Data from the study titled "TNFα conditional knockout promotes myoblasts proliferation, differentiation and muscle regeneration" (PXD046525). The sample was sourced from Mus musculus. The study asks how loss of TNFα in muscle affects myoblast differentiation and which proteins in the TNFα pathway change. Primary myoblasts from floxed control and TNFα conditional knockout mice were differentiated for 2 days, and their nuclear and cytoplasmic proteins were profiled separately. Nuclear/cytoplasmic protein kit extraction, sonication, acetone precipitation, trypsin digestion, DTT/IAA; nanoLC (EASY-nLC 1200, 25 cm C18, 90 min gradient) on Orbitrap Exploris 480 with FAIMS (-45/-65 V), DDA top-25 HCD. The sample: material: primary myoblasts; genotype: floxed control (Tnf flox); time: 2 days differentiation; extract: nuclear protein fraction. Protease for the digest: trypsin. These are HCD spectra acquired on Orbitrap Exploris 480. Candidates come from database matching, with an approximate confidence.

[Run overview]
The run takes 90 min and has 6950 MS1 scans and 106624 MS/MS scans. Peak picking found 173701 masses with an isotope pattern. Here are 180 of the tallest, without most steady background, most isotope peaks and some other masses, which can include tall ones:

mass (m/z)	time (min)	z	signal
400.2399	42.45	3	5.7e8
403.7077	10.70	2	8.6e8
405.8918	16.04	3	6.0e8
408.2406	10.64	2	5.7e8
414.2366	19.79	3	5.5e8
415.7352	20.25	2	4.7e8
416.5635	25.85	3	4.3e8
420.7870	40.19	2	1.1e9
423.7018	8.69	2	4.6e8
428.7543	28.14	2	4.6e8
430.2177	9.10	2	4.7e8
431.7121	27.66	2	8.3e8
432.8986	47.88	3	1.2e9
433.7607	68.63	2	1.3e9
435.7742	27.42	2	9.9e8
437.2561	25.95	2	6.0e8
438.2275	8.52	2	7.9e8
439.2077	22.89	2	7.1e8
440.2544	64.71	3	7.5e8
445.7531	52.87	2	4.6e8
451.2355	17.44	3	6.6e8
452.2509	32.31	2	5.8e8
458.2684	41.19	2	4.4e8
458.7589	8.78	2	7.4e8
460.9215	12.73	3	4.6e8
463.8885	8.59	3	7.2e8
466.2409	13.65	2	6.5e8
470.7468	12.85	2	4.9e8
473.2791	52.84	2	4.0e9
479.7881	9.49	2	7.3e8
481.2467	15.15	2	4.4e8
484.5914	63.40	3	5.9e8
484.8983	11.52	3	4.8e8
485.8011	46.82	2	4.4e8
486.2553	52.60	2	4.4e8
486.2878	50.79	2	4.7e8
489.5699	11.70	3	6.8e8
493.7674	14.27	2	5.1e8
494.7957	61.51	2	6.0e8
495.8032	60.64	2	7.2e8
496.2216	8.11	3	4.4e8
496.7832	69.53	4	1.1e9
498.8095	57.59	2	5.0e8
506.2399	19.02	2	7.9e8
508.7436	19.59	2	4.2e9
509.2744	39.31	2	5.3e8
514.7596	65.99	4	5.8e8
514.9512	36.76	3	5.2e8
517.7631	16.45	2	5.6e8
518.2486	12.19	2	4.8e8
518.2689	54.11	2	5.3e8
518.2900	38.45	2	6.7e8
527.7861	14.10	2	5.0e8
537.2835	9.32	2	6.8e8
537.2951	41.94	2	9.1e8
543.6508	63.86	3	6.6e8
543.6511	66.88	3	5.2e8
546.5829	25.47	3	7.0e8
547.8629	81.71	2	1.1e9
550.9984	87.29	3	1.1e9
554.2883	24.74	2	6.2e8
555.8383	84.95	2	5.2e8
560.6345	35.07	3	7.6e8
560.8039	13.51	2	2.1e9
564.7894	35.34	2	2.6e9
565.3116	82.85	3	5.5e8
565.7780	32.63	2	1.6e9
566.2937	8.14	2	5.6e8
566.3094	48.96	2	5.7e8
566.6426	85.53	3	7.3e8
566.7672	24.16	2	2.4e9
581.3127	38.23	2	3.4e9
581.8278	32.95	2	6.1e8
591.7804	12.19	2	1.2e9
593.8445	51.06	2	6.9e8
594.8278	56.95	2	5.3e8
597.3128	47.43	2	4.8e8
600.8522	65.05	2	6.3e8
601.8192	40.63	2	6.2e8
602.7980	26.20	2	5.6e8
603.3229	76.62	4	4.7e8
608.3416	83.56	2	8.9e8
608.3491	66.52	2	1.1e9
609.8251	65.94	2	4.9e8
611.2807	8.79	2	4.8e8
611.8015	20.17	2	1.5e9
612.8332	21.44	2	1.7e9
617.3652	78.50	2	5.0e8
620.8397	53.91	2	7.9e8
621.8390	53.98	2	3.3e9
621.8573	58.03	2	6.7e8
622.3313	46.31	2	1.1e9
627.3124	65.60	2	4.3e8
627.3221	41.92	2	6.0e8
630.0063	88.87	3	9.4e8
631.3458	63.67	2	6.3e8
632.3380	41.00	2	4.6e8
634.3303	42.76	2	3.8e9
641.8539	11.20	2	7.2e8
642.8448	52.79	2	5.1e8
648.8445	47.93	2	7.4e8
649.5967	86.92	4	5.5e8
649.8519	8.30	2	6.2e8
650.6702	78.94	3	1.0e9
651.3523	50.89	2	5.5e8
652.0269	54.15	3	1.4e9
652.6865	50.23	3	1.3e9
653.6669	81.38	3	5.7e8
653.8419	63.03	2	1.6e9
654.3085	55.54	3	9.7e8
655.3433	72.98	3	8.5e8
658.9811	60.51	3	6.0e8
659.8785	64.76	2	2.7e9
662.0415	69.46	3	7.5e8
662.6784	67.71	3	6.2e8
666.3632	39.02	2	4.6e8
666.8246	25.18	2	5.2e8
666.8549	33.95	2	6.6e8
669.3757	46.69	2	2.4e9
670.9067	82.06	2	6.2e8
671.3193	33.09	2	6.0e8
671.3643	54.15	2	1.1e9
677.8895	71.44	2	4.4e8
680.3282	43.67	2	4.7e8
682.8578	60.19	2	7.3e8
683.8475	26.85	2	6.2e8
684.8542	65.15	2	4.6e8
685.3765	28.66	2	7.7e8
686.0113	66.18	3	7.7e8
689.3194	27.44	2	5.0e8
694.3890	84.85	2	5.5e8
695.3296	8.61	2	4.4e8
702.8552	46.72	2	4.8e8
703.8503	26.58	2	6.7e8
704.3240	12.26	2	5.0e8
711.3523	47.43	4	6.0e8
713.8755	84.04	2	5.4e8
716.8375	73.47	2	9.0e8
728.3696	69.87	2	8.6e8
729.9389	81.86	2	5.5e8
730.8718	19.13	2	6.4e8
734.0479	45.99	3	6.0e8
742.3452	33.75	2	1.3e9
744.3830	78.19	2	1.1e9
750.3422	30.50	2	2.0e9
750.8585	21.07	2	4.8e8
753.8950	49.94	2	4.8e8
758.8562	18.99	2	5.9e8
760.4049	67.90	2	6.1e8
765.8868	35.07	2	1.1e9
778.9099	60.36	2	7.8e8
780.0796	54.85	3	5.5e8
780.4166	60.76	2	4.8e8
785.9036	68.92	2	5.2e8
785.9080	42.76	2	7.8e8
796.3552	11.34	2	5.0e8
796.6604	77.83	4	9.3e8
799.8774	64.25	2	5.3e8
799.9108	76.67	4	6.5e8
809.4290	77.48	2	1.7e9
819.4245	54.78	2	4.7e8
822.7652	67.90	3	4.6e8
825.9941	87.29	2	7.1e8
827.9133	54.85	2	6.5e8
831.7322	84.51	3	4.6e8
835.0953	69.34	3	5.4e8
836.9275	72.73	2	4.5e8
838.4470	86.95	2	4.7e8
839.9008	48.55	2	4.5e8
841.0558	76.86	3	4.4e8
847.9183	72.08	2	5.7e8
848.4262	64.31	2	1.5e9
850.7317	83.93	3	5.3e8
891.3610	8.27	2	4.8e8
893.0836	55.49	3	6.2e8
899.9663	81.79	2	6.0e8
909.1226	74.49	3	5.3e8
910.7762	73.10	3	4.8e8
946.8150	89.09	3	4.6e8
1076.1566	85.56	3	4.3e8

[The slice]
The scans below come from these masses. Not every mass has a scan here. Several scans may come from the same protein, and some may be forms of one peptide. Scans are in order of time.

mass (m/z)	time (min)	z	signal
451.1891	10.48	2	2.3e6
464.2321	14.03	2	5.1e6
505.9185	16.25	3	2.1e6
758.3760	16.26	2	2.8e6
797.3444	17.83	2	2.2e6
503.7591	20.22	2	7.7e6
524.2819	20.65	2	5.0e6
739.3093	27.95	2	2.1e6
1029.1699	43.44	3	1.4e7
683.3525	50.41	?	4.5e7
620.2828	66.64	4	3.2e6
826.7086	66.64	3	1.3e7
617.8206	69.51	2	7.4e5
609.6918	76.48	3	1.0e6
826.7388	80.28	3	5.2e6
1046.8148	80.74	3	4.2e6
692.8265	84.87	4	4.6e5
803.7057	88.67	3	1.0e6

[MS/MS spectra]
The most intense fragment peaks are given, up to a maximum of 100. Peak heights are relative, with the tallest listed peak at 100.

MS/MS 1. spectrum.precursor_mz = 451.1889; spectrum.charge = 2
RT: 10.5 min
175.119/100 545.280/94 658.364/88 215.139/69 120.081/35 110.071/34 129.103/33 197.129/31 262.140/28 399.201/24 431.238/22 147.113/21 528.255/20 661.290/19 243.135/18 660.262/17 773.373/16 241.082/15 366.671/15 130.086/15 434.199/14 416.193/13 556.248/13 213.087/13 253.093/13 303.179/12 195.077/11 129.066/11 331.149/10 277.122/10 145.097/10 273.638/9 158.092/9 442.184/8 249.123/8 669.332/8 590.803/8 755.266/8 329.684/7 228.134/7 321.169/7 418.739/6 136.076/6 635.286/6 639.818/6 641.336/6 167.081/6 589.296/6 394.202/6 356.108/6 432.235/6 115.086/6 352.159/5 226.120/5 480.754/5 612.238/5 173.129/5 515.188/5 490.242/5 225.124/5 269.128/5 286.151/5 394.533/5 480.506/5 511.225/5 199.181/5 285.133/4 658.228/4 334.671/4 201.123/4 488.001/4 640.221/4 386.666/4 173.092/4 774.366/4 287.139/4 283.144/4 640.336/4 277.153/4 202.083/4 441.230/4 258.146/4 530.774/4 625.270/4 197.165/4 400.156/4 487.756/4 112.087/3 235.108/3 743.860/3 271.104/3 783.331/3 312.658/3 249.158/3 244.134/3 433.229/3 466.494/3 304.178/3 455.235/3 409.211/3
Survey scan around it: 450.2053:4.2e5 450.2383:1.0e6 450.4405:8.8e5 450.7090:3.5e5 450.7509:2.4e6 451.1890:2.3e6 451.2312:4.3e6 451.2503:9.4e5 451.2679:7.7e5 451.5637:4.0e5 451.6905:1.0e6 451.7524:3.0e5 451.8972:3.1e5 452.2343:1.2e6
Possible peptides:
* [-17.0265]-QEDFHDK	98%
Protein: YLP motif-containing protein 1 (Ylpm1, D3YWX2)
Labelled peaks: 120.081 = immonium F, 110.071 = immonium H, 129.103 = y1-H2O+, 262.140 = y2+, 399.201 = y3+, 147.113 = y1+, 528.255 = y4-H2O+, 661.290 = y5+, 241.082 = b2+, 130.086 = y1-NH3+, 213.087 = a2+, 331.149 = y5++, 273.638 = y4++, 442.184 = precursor-H2O++, 755.266 = b6+, 356.108 = b3+, 515.188 = internal DFHD, 386.666 = y6-H2O++

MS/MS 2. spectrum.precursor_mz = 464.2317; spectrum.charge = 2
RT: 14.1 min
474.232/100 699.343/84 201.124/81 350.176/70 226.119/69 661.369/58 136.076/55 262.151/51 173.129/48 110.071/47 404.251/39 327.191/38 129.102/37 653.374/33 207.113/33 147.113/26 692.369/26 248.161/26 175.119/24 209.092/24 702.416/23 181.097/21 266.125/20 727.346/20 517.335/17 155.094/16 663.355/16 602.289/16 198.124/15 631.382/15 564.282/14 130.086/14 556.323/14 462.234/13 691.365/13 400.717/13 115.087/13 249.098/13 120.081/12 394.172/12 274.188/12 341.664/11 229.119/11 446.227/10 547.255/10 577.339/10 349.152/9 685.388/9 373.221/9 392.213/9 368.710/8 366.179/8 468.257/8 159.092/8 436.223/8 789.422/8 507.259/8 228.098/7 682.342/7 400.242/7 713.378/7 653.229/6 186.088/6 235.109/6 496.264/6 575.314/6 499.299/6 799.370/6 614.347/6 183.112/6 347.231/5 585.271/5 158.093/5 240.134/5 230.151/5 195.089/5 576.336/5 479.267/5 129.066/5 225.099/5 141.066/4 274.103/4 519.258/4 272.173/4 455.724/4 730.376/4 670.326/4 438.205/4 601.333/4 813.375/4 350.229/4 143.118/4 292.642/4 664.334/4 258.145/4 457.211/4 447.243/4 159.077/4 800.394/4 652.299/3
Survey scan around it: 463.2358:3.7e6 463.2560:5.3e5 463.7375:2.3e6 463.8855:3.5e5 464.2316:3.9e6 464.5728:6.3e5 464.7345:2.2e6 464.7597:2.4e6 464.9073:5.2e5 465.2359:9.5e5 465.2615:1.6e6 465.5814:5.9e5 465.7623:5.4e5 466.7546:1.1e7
Possible peptides:
* DLPQPDSR	95%
Protein: YLP motif-containing protein 1 (Ylpm1, D3YWX2)
Labelled peaks: 474.232 = y4+, 699.343 = y6+, 201.124 = a2+, 350.176 = y6++, 262.151 = y2+, 175.119 = y1+, 602.289 = y5+, 341.664 = y6-NH3++, 229.119 = b2+, 436.223 = b4-H2O+, 158.093 = y1-NH3+, 292.642 = y5-H2O++

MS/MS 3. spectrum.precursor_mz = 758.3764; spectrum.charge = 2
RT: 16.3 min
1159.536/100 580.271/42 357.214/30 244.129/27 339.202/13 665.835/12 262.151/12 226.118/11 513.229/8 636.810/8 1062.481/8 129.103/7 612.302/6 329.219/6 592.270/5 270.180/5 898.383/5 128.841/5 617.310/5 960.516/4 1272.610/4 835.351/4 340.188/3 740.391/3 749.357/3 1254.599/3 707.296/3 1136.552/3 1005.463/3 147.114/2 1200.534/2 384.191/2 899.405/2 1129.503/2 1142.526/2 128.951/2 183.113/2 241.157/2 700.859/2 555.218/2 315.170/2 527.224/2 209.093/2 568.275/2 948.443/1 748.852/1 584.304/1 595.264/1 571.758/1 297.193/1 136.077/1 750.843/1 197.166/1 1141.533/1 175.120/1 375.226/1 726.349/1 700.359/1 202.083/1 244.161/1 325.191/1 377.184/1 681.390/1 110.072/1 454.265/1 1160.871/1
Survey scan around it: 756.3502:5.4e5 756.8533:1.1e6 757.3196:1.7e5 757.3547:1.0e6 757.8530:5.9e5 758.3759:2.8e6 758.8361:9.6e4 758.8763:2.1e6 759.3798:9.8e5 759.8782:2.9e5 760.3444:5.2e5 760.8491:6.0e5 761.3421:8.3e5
Possible peptides:
* DKIPGGLQDSQDSR	99%
Protein: YLP motif-containing protein 1 (Ylpm1, D3YWX2)
Labelled peaks: 1159.536 = y11+, 580.271 = y11++, 357.214 = b3+, 244.129 = b2+, 339.202 = b3-H2O+, 262.151 = y2+, 226.118 = b2-H2O+, 636.810 = y12++, 1062.481 = y10+, 329.219 = a3+, 592.270 = y5+, 1272.610 = y12+, 835.351 = y7+, 340.188 = b3-NH3+, 1254.599 = b12+, 707.296 = y6+, 1005.463 = y9+, 700.859 = y13++, 568.275 = internal PGGLQD, 948.443 = y8+, 571.758 = y11-NH3++, 1141.533 = y11-H2O+, 175.120 = y1+, 377.184 = y3+, 681.390 = b7+, 454.265 = b4+

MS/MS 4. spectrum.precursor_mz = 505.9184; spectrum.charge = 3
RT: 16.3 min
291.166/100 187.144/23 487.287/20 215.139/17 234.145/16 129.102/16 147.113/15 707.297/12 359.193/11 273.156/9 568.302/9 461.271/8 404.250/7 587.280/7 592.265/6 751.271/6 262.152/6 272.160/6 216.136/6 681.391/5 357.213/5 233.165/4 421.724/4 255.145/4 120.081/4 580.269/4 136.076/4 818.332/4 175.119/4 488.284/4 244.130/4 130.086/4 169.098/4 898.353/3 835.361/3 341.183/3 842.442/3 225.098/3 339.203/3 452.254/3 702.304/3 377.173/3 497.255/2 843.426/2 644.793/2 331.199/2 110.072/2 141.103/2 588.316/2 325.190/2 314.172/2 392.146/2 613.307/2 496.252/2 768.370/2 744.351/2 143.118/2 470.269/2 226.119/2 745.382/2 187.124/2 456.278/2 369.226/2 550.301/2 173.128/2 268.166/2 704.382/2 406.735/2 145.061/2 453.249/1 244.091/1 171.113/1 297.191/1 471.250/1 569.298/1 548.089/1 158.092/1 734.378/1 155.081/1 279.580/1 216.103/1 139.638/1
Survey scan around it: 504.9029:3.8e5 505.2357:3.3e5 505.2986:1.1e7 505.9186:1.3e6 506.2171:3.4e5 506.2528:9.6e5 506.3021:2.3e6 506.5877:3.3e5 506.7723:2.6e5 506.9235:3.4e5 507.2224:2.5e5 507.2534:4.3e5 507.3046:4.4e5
The same neutral mass as scan 3, in a different charge state and at about the same time. Recurring here: scan 3's b3+, b7+, y1+, y2+, y5+, y6+, y7+ and y11++.
Possible peptides:
* DKIPGGLQDSQDSR	99%
Protein: YLP motif-containing protein 1 (Ylpm1, D3YWX2)
Labelled peaks: 707.297 = y6+, 568.302 = b6+, 592.265 = y5+, 262.152 = y2+, 216.136 = a2+, 681.391 = b7+, 357.213 = b3+, 580.269 = y11++, 818.332 = y7-NH3+, 175.119 = y1+, 244.130 = b2+, 835.361 = y7+, 339.203 = b3-H2O+, 377.173 = y3+, 497.255 = b10-H2O++, 226.119 = b2-H2O+, 550.301 = b6-H2O+, 158.092 = y1-NH3+

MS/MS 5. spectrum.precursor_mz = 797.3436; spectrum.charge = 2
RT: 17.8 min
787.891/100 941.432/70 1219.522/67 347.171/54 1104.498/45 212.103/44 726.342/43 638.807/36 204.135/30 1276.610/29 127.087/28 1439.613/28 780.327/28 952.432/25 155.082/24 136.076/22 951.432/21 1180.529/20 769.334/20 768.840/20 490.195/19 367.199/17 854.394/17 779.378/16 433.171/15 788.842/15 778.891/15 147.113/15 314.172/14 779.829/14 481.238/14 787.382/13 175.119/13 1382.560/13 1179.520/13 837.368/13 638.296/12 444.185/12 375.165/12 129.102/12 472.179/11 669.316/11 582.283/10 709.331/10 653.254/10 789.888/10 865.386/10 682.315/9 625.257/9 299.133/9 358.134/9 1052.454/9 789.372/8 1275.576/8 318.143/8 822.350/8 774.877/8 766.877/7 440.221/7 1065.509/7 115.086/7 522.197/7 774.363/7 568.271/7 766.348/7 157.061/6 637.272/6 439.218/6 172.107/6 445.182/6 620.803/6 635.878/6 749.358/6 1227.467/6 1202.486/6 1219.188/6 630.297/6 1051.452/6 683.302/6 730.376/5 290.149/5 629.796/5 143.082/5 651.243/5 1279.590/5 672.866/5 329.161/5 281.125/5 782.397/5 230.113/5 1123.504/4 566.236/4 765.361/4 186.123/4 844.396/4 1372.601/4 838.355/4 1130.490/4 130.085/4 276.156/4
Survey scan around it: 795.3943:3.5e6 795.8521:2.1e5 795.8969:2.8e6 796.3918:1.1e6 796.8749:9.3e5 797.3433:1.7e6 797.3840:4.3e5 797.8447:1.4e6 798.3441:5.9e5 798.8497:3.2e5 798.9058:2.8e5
Possible peptides: unknown
Part of the spectrum fits: VDVVGATQGQAGSC[+57.0215]SR, charge 2, m/z 796.38; its peaks: 175.119 = y1+, 314.172 = b3+, 566.236 = y5+, 637.272 = y6+, 822.350 = y8+, 1051.452 = y10+, 1179.520 = y12+

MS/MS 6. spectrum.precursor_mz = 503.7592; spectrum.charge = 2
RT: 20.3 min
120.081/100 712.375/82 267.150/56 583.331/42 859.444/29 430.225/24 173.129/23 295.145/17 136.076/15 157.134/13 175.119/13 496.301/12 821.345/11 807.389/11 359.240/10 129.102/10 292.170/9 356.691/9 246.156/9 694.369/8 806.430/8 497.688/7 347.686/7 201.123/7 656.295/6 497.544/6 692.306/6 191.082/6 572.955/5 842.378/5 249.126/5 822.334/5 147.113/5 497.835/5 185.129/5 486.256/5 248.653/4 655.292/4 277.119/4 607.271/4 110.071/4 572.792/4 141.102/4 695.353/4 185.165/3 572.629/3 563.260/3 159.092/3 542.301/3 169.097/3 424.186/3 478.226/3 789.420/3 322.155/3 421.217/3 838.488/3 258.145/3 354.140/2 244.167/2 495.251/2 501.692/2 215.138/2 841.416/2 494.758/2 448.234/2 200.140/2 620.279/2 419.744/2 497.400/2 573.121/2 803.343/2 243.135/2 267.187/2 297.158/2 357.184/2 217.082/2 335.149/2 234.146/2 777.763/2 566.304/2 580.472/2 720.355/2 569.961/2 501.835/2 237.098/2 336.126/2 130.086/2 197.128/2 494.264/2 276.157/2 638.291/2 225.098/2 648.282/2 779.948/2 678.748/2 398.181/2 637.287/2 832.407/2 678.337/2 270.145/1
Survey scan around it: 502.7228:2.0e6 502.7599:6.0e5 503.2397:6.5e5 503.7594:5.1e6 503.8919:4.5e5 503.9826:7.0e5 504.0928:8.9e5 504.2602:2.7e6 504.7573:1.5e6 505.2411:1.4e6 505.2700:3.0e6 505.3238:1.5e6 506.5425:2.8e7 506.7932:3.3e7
Possible peptides:
* FFESHIAR	99%
Protein: Stromal cell-derived factor 1 (Cxcl12, P40224)
Labelled peaks: 120.081 = immonium F, 712.375 = y6+, 267.150 = a2+, 583.331 = y5+, 859.444 = y7+, 430.225 = y7++, 295.145 = b2+, 157.134 = internal IA-CO, 175.119 = y1+, 496.301 = y4+, 359.240 = y3+, 292.170 = y5++, 356.691 = y6++, 246.156 = y2+, 694.369 = y6-H2O+, 347.686 = y6-H2O++, 249.126 = internal FE-CO, 185.129 = internal IA, 248.653 = y4++, 277.119 = internal FE, 110.071 = immonium H, 695.353 = y6-NH3+, 424.186 = b3+, 421.217 = y7-H2O++, 354.140 = internal ESH, 495.251 = precursor-NH3++, 494.758 = precursor-H2O++, 620.279 = a5+, 217.082 = internal ES, 566.304 = y5-NH3+, 225.098 = internal SH, 648.282 = b5+, 832.407 = b7+

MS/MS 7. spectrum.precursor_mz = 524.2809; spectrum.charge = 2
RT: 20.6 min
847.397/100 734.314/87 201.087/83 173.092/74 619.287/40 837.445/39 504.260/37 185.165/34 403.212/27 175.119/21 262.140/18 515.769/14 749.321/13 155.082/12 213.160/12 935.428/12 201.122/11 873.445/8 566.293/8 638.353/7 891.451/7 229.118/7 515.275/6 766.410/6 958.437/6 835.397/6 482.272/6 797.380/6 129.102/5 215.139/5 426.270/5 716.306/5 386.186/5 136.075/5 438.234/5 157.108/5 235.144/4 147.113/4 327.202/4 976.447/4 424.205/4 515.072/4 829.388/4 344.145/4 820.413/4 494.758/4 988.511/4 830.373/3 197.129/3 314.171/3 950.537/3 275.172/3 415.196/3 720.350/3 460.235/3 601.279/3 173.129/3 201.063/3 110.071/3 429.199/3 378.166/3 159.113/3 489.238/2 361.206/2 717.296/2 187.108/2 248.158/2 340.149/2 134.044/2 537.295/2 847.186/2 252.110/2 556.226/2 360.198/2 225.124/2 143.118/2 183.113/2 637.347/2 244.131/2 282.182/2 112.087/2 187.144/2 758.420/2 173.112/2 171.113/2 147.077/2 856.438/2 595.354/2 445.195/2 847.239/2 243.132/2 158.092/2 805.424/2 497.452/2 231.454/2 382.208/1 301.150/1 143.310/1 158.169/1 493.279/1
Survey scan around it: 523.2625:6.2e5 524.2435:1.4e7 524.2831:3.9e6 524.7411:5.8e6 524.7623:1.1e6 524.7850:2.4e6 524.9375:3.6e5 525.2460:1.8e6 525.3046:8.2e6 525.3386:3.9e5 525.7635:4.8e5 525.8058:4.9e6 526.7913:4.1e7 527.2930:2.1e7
Possible peptides:
* RPLDIYDR	90%
Protein: YLP motif-containing protein 1 (Ylpm1, D3YWX2)
Labelled peaks: 175.119 = y1+, 515.769 = precursor-NH3++, 873.445 = b7+, 566.293 = y4+, 891.451 = y7+, 515.275 = precursor-H2O++, 482.272 = b4+, 136.075 = immonium Y, 157.108 = y1-H2O+, 112.087 = immonium R-NH3, 758.420 = b6+, 595.354 = b5+, 158.092 = y1-NH3+
Probably mixed in: AELDDTPMR, charge 2, m/z 524.24; its peaks: 201.087 = b2+, 314.171 = b3+, 403.212 = y3+, 429.199 = b4+, 504.260 = y4+, 619.287 = y5+, 734.314 = y6+, 847.397 = y7+, 976.447 = y8+

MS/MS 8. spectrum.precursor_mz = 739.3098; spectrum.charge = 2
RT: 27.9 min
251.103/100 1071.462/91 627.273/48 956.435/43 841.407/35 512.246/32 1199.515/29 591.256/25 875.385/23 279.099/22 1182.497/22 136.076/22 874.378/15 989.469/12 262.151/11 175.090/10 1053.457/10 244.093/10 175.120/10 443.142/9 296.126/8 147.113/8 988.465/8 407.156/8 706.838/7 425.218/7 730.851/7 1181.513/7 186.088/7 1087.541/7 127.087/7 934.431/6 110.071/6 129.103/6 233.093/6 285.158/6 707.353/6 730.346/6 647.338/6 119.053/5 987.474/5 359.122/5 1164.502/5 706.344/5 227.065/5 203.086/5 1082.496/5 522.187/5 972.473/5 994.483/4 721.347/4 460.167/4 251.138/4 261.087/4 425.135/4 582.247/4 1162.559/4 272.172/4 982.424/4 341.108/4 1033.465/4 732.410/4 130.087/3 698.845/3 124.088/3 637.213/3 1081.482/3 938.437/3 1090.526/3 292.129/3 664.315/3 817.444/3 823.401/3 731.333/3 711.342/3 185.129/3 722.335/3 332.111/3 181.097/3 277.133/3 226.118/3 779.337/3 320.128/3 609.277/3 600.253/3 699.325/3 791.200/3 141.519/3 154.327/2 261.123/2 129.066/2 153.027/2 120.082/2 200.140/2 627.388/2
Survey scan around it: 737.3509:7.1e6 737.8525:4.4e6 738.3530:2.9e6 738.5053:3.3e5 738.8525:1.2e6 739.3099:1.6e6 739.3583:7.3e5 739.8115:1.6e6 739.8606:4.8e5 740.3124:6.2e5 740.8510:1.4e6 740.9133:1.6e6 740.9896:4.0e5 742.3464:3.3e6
Possible peptides:
* DYQDDTLDSYSR	99%
Protein: YLP motif-containing protein 1 (Ylpm1, D3YWX2)
Labelled peaks: 251.103 = a2+, 1071.462 = y9+, 627.273 = y5+, 956.435 = y8+, 841.407 = y7+, 512.246 = y4+, 1199.515 = y10+, 591.256 = y10-H2O++, 279.099 = b2+, 1182.497 = y10-NH3+, 136.076 = immonium Y, 262.151 = y2+, 1053.457 = y9-H2O+, 244.093 = internal QD, 175.120 = y1+, 407.156 = b3+, 425.218 = y3+, 1181.513 = y10-H2O+, 359.122 = internal QDD, 522.187 = b4+, 460.167 = internal QDDT, 261.087 = b2-H2O+, 637.213 = b5+, 938.437 = y8-H2O+, 292.129 = internal YQ, 823.401 = y7-H2O+, 332.111 = internal DDT

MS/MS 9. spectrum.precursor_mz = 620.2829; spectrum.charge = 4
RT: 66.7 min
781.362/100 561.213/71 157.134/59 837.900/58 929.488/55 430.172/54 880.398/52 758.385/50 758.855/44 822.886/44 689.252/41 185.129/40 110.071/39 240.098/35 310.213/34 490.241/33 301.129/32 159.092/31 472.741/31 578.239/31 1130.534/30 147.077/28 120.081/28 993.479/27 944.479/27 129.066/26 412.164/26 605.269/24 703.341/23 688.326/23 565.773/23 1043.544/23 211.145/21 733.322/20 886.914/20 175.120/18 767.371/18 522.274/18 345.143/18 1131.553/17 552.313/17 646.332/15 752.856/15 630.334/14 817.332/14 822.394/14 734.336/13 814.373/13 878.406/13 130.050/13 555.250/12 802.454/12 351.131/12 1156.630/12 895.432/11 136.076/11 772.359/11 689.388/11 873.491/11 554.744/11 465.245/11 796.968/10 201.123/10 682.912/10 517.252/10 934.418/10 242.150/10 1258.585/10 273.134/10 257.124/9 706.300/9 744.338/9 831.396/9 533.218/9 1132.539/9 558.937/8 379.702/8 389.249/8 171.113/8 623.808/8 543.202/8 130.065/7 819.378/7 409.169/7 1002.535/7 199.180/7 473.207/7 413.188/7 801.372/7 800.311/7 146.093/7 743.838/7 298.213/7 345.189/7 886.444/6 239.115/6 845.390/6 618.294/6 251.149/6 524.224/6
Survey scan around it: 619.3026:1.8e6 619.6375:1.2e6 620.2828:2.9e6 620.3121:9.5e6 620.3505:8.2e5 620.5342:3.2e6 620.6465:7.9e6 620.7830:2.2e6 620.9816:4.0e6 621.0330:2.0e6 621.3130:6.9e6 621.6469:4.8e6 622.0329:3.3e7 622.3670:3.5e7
Possible peptides:
* HYEMQQQQFQHLFQDWER	99%
Protein: YLP motif-containing protein 1 (Ylpm1, D3YWX2)
Labelled peaks: 561.213 = b4+, 430.172 = b3+, 880.398 = y6+, 758.855 = y11-NH3++, 822.886 = y12-NH3++, 110.071 = immonium H, 490.241 = y3+, 301.129 = b2+, 159.092 = immonium W, 1130.534 = y8+, 120.081 = immonium F, 993.479 = y7+, 412.164 = b3-H2O+, 605.269 = y4+, 703.341 = y10++, 565.773 = y8++, 733.322 = y5+, 886.914 = y13-NH3++, 175.120 = y1+, 767.371 = y11++, 345.143 = b5++, 817.332 = b6+, 822.394 = y12-H2O++, 895.432 = y13++, 136.076 = immonium Y, 1258.585 = y9+, 273.134 = a2+, 831.396 = y12++, 533.218 = a4+, 543.202 = b4-H2O+, 409.169 = b6++, 800.311 = b6-NH3+

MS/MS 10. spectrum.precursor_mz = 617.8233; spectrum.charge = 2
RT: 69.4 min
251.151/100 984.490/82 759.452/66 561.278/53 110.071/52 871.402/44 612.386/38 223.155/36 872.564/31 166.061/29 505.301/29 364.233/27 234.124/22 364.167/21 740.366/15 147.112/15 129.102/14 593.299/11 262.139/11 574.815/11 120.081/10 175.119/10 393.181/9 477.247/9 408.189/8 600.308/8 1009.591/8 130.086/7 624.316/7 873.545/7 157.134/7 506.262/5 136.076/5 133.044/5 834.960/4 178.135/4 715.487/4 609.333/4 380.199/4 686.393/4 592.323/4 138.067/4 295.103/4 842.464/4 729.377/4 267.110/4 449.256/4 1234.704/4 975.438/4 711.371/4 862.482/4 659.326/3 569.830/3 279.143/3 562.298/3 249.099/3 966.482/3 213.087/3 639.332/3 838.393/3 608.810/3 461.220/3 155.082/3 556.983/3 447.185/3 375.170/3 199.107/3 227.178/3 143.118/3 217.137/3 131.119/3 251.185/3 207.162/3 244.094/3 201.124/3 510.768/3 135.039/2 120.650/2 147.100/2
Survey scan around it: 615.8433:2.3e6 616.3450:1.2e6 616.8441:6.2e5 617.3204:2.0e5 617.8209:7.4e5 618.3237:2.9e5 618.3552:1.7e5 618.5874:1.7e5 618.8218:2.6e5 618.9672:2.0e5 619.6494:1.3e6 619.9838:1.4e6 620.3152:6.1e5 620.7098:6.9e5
Possible peptides:
* LHLMFSLMDK	99%
Protein: Cullin-5 (Cul5, Q9D5V5)
Labelled peaks: 251.151 = b2+, 984.490 = y8+, 561.278 = y9++, 110.071 = immonium H, 871.402 = y7+, 223.155 = a2+, 364.233 = b3+, 740.366 = y6+, 147.112 = y1+, 129.102 = y1-H2O+, 593.299 = y5+, 262.139 = y2+, 120.081 = immonium F, 393.181 = y3+, 130.086 = y1-NH3+, 506.262 = y4+, 842.464 = b7+, 729.377 = b6+, 711.371 = b6-H2O+, 966.482 = y8-H2O+, 608.810 = precursor-H2O++, 375.170 = y3-H2O+, 201.124 = internal SL

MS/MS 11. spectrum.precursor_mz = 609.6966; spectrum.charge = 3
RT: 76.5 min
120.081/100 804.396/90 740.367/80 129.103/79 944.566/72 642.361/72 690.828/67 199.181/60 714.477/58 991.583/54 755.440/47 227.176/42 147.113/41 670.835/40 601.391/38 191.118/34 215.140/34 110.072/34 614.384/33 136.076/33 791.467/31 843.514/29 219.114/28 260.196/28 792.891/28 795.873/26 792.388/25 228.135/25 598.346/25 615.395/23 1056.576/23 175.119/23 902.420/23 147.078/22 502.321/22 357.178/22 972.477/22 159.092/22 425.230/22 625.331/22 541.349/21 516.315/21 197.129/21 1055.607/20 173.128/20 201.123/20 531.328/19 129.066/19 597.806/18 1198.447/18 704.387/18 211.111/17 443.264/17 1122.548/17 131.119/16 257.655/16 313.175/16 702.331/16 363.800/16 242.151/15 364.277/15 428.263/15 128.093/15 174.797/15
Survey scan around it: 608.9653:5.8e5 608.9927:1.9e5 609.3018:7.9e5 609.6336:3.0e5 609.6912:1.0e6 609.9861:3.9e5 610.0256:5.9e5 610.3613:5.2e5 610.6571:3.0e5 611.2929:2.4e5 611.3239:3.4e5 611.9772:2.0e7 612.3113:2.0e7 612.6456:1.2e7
Possible peptides:
* KISNAQLQTELVEILK	90%
Protein: Cullin-5 (Cul5, Q9D5V5)
Labelled peaks: 129.103 = y1-H2O+, 944.566 = y8+, 642.361 = b6+, 714.477 = y6+, 755.440 = b7+, 147.113 = y1+, 601.391 = y5+, 843.514 = y7+, 260.196 = y2+, 502.321 = y4+, 625.331 = b6-NH3+, 1055.607 = y9-NH3+, 443.264 = b4+, 257.655 = b5++, 313.175 = b6-NH3++

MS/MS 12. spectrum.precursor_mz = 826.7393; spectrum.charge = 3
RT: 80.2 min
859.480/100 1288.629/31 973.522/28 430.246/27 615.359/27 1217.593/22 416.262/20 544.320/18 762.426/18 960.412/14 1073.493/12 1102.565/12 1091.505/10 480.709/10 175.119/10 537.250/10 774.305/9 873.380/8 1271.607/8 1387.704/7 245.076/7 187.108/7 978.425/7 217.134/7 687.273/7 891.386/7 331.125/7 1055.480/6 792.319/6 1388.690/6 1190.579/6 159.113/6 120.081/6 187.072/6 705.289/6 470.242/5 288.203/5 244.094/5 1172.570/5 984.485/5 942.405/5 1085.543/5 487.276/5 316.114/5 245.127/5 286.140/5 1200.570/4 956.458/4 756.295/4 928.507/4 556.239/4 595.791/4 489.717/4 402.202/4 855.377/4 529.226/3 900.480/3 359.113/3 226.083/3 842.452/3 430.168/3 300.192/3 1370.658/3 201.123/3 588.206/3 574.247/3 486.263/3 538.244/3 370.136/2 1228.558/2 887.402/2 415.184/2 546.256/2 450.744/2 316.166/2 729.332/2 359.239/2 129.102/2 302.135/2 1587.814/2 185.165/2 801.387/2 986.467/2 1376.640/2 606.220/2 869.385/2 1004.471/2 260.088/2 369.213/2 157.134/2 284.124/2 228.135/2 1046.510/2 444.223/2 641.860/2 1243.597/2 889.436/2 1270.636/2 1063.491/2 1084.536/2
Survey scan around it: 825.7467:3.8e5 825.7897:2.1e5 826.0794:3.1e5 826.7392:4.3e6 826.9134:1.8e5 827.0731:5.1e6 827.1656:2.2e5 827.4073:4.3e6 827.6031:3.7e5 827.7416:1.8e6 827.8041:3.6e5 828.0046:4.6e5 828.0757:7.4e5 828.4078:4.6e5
Possible peptides:
* VSN[+0.9840]GAGSMSVSLVADENPFAQGALR	98%
Protein: Gelsolin (Gsn, P13020)
Labelled peaks: 859.480 = y8+, 1288.629 = y12+, 973.522 = y9+, 430.246 = y8++, 615.359 = y6+, 1217.593 = y11+, 416.262 = y4+, 544.320 = y5+, 762.426 = y7+, 960.412 = b11-H2O+, 1073.493 = b12-H2O+, 1102.565 = y10+, 1091.505 = b12+, 175.119 = y1+, 774.305 = b9-H2O+, 873.380 = b10-H2O+, 1271.607 = y12-NH3+, 1387.704 = y13+, 245.076 = internal DE, 187.108 = b2+, 978.425 = b11+, 217.134 = internal PF-CO, 687.273 = b8-H2O+, 891.386 = b10+, 331.125 = internal SN[+0.9840]GA, 792.319 = b9+, 1190.579 = b13+, 159.113 = a2+, 120.081 = immonium F, 187.072 = internal AD, 705.289 = b8+, 288.203 = y2+, 244.094 = internal EN, 1172.570 = b13-H2O+, 1085.543 = y10-NH3+, 316.114 = internal ADE, 245.127 = internal PF, 286.140 = internal VAD, 1200.570 = y11-NH3+, 556.239 = b7-H2O+, 226.083 = internal EN-H2O, 842.452 = y8-NH3+, 300.192 = internal VSL, 201.123 = internal SL, 574.247 = b7+, 415.184 = internal VADE, 546.256 = a7+, 316.166 = internal PFA, 359.239 = y3+, 302.135 = b3+, 1587.814 = y15+, 1376.640 = b15+, 260.088 = internal SN[+0.9840]G, 284.124 = b3-H2O+, 444.223 = internal PFAQ, 1243.597 = b14-H2O+

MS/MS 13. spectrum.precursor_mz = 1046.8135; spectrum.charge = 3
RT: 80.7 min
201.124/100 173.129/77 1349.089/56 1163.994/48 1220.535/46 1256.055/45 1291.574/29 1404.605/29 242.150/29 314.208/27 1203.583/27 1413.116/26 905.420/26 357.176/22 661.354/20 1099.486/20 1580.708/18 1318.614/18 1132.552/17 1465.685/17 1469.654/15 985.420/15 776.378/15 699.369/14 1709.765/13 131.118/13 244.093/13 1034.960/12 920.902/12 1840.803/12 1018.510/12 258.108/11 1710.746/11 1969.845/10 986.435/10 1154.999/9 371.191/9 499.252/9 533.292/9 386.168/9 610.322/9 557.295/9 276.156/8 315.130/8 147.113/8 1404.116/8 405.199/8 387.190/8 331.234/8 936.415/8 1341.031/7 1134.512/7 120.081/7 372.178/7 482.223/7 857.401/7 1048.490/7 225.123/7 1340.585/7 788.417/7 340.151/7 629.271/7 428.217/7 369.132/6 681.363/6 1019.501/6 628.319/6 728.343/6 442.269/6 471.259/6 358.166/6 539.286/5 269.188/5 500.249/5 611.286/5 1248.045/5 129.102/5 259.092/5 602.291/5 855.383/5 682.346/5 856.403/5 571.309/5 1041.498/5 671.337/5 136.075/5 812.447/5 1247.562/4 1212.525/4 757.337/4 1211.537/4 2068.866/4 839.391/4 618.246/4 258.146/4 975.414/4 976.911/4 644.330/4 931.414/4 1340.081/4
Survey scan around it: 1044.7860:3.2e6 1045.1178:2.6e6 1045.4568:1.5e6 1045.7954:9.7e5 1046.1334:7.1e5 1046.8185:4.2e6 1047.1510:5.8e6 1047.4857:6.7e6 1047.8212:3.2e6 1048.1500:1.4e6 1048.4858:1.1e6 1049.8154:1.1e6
Possible peptides:
* SLLQDAAIEEVEMEDFDANIEDQKEEK	99%
Protein: YLP motif-containing protein 1 (Ylpm1, D3YWX2)
Labelled peaks: 201.124 = b2+, 173.129 = a2+, 1349.089 = y23++, 1163.994 = y19++, 1220.535 = y20++, 1256.055 = y21++, 1291.574 = y22++, 1404.605 = y24-NH3++, 242.150 = internal LQ, 314.208 = b3+, 1203.583 = y10+, 1413.116 = y24++, 905.420 = y7+, 357.176 = internal LQD, 661.354 = y5+, 1099.486 = y18++, 1580.708 = y13+, 1318.614 = y11+, 1132.552 = y9+, 1465.685 = y12+, 1469.654 = y25++, 985.420 = y16++, 776.378 = y6+, 699.369 = b7+, 1709.765 = y14+, 244.093 = internal QD, 1034.960 = y17++, 920.902 = y15++, 1840.803 = y15+, 1018.510 = y8+, 258.108 = internal DAA, 1969.845 = y16+, 1154.999 = y19-H2O++, 371.191 = internal DAAI, 533.292 = y4+, 386.168 = internal QDAA, 610.322 = b6-H2O+, 557.295 = b5+, 276.156 = y2+, 315.130 = internal QDA, 147.113 = y1+, 1404.116 = y24-H2O++, 405.199 = y3+, 387.190 = y3-H2O+, 120.081 = immonium F, 372.178 = internal IEE, 1340.585 = y23-NH3++, 428.217 = internal LQDA, 681.363 = b7-H2O+, 628.319 = b6+, 442.269 = b4+, 539.286 = b5-H2O+, 129.102 = y1-H2O+, 259.092 = internal EE, 602.291 = y10++, 855.383 = y14++, 682.346 = b7-NH3+, 812.447 = b8+, 1247.562 = y21-NH3++, 1211.537 = y20-H2O++, 2068.866 = y17+, 258.146 = y2-H2O+, 976.911 = y16-NH3++, 644.330 = y5-NH3+, 1340.081 = y23-H2O++

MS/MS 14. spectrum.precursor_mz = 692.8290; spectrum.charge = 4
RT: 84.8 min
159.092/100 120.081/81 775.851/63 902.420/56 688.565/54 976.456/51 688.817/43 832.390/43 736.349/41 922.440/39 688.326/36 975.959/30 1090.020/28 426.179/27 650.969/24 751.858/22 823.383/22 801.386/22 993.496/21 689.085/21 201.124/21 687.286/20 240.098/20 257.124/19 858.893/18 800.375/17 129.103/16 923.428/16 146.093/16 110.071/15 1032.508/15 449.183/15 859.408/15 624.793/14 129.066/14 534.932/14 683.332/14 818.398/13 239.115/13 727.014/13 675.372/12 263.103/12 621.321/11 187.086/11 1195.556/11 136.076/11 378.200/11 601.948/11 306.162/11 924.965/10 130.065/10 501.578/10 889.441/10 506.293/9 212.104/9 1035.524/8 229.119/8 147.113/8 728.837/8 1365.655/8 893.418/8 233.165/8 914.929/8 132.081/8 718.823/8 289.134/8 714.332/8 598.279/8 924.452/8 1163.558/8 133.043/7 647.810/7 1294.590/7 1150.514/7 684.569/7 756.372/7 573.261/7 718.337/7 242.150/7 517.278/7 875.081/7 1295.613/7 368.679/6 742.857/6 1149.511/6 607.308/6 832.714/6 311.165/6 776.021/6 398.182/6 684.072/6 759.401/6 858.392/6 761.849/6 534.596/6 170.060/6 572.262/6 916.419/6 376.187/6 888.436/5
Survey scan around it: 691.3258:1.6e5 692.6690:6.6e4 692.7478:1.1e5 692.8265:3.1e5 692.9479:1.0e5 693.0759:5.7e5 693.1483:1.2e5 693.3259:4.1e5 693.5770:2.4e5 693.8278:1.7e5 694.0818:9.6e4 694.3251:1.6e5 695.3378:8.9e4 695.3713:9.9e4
Possible peptides:
* QQWFDLFSDVHAVC[+57.0215]LWDDKGSSK	99%
Protein: Cullin-5 (Cul5, Q9D5V5)
Labelled peaks: 159.092 = immonium W, 120.081 = immonium F, 902.420 = y16++, 688.565 = precursor-NH3++++, 976.456 = y17++ 13C, 688.817 = precursor-NH3++++ 13C, 736.349 = y7+, 922.440 = y8+, 688.326 = precursor-H2O++++, 975.959 = y17++, 1090.020 = y19++, 426.179 = b3-NH3+, 650.969 = y17+++, 751.858 = y13++, 801.386 = y14++, 201.124 = internal DL-CO, 687.286 = b5-H2O+, 240.098 = b2-NH3+, 257.124 = b2+, 858.893 = y15++, 800.375 = b6-H2O+, 129.103 = y1-H2O+, 923.428 = precursor+++, 110.071 = immonium H, 1032.508 = y18++, 449.183 = internal WFD, 683.332 = y12++, 818.398 = b6+, 239.115 = b2-H2O+, 727.014 = y19+++, 263.103 = internal FD, 621.321 = y6+, 1195.556 = y10+, 378.200 = y4+, 601.948 = y16+++, 501.578 = y13+++, 506.293 = y5+, 1035.524 = y9+, 229.119 = internal DL, 147.113 = y1+, 728.837 = b12-H2O++, 1365.655 = y12+, 893.418 = y16-H2O++, 914.929 = b15-H2O++, 598.279 = y10++, 1163.558 = y20++, 133.043 = immonium C(cam), 647.810 = y11++, 1294.590 = y11+, 1150.514 = b9-H2O+ 13C, 718.337 = y7-H2O+, 368.679 = y7++, 742.857 = y13-H2O++, 1149.511 = b9-H2O+, 311.165 = y6++, 776.021 = y20+++, 858.392 = b14-H2O++, 534.596 = y14+++, 572.262 = b4-H2O+, 376.187 = internal FDL

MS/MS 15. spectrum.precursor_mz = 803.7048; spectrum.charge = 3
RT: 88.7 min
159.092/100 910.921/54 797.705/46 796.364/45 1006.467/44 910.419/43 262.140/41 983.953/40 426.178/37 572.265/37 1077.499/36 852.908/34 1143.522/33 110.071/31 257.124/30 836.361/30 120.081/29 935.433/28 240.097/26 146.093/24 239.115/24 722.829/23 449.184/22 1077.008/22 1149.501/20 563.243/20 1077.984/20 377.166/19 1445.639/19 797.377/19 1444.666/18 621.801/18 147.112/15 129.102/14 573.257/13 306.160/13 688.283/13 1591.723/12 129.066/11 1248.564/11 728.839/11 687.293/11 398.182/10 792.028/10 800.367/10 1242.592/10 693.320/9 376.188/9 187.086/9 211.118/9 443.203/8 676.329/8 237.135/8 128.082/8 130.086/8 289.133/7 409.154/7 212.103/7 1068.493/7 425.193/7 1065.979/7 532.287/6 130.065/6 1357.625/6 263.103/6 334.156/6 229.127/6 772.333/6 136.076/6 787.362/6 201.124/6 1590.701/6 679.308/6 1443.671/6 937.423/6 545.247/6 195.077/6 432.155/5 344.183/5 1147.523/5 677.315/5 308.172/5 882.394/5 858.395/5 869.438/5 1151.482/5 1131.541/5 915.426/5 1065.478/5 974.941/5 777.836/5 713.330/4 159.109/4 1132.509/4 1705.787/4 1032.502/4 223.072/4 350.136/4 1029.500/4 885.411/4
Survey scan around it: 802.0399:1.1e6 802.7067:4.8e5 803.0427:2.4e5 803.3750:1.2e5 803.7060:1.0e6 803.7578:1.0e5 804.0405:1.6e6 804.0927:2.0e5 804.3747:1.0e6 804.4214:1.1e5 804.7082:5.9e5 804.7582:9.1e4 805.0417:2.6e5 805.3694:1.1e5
Against scan 14, this peptide measures about 359.19 Da lighter. The peaks in common include that scan's b2+ and y1+. Moved by the same mass, divided by the ion's charge: that scan's y8+ to 563.243 (y4+ here), y9+ to 676.329 (y5+ here), y10+ to 836.361 (y6+ here), y12+ to 1006.467 (y8+ here), y13++ to 572.265 (y9++ here).
Possible peptides:
* QQWFDLFSDVHAVC[+57.0215]LWDDK	99%
Protein: Cullin-5 (Cul5, Q9D5V5)
Labelled peaks: 159.092 = immonium W, 910.921 = y15++ 13C, 797.705 = precursor-H2O+++, 796.364 = y13++, 1006.467 = y8+, 910.419 = y15++, 262.140 = y2+, 983.953 = y16++, 426.178 = b3-NH3+, 572.265 = y9++, 852.908 = y14++, 1143.522 = y9+, 110.071 = immonium H, 257.124 = b2+, 836.361 = y6+, 120.081 = immonium F, 935.433 = y7+, 240.097 = b2-NH3+, 239.115 = b2-H2O+, 722.829 = y12++, 449.184 = internal WFD, 1149.501 = b9-H2O+, 563.243 = y4+, 377.166 = y3+, 1444.666 = y12+, 621.801 = y10++, 147.112 = y1+, 129.102 = y1-H2O+, 306.160 = internal WF-CO, 1591.723 = y13+, 1248.564 = b10-H2O+, 728.839 = b12-H2O++, 687.293 = b5-H2O+, 800.367 = b6-H2O+, 1242.592 = y10+, 693.320 = b11-H2O++, 376.188 = internal FDL, 443.203 = b3+, 676.329 = y5+, 237.135 = internal VH, 130.086 = y1-NH3+, 425.193 = b3-H2O+, 1065.979 = b17-NH3++, 1357.625 = y11+, 263.103 = internal FD, 334.156 = internal WF, 229.127 = a2+, 679.308 = y11++, 308.172 = internal VHA, 915.426 = b15-NH3++, 1065.478 = b17-H2O++, 974.941 = y16-H2O++, 1132.509 = y18-NH3++, 350.136 = internal FSD

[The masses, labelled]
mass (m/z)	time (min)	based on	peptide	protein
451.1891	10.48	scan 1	[-17.0265]-QEDFHDK	Ylpm1
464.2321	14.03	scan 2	DLPQPDSR	Ylpm1
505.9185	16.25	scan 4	DKIPGGLQDSQDSR	Ylpm1
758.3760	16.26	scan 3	DKIPGGLQDSQDSR	Ylpm1
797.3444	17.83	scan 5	unknown	-
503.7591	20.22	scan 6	FFESHIAR	Cxcl12
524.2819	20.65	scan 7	RPLDIYDR	Ylpm1
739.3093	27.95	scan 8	DYQDDTLDSYSR	Ylpm1
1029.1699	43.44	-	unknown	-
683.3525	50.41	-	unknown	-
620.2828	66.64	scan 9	HYEMQQQQFQHLFQDWER	Ylpm1
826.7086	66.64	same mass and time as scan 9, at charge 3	HYEMQQQQFQHLFQDWER	Ylpm1
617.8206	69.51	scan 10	LHLMFSLMDK	Cul5
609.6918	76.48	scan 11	KISNAQLQTELVEILK	Cul5
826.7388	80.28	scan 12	VSN[+0.9840]GAGSMSVSLVADENPFAQGALR	Gsn
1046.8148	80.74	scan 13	SLLQDAAIEEVEMEDFDANIEDQKEEK	Ylpm1
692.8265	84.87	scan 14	QQWFDLFSDVHAVC[+57.0215]LWDDKGSSK	Cul5
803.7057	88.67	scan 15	QQWFDLFSDVHAVC[+57.0215]LWDDK	Cul5

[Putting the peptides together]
- Scans 1, 2, 3, 4, 7, 8, 9 and 13: 7 peptides of YLP motif-containing protein 1 (Ylpm1, D3YWX2). These scans cover residues 451-468, 995-1002, 1050-1056, 1087-1100, 1228-1239, 1290-1297 and 1994-2020 of its 2139 residues.
- Scans 10, 11, 14 and 15: 4 peptides of Cullin-5 (Cul5, Q9D5V5). These scans cover residues 38-60, 293-302 and 728-743 of its 780 residues.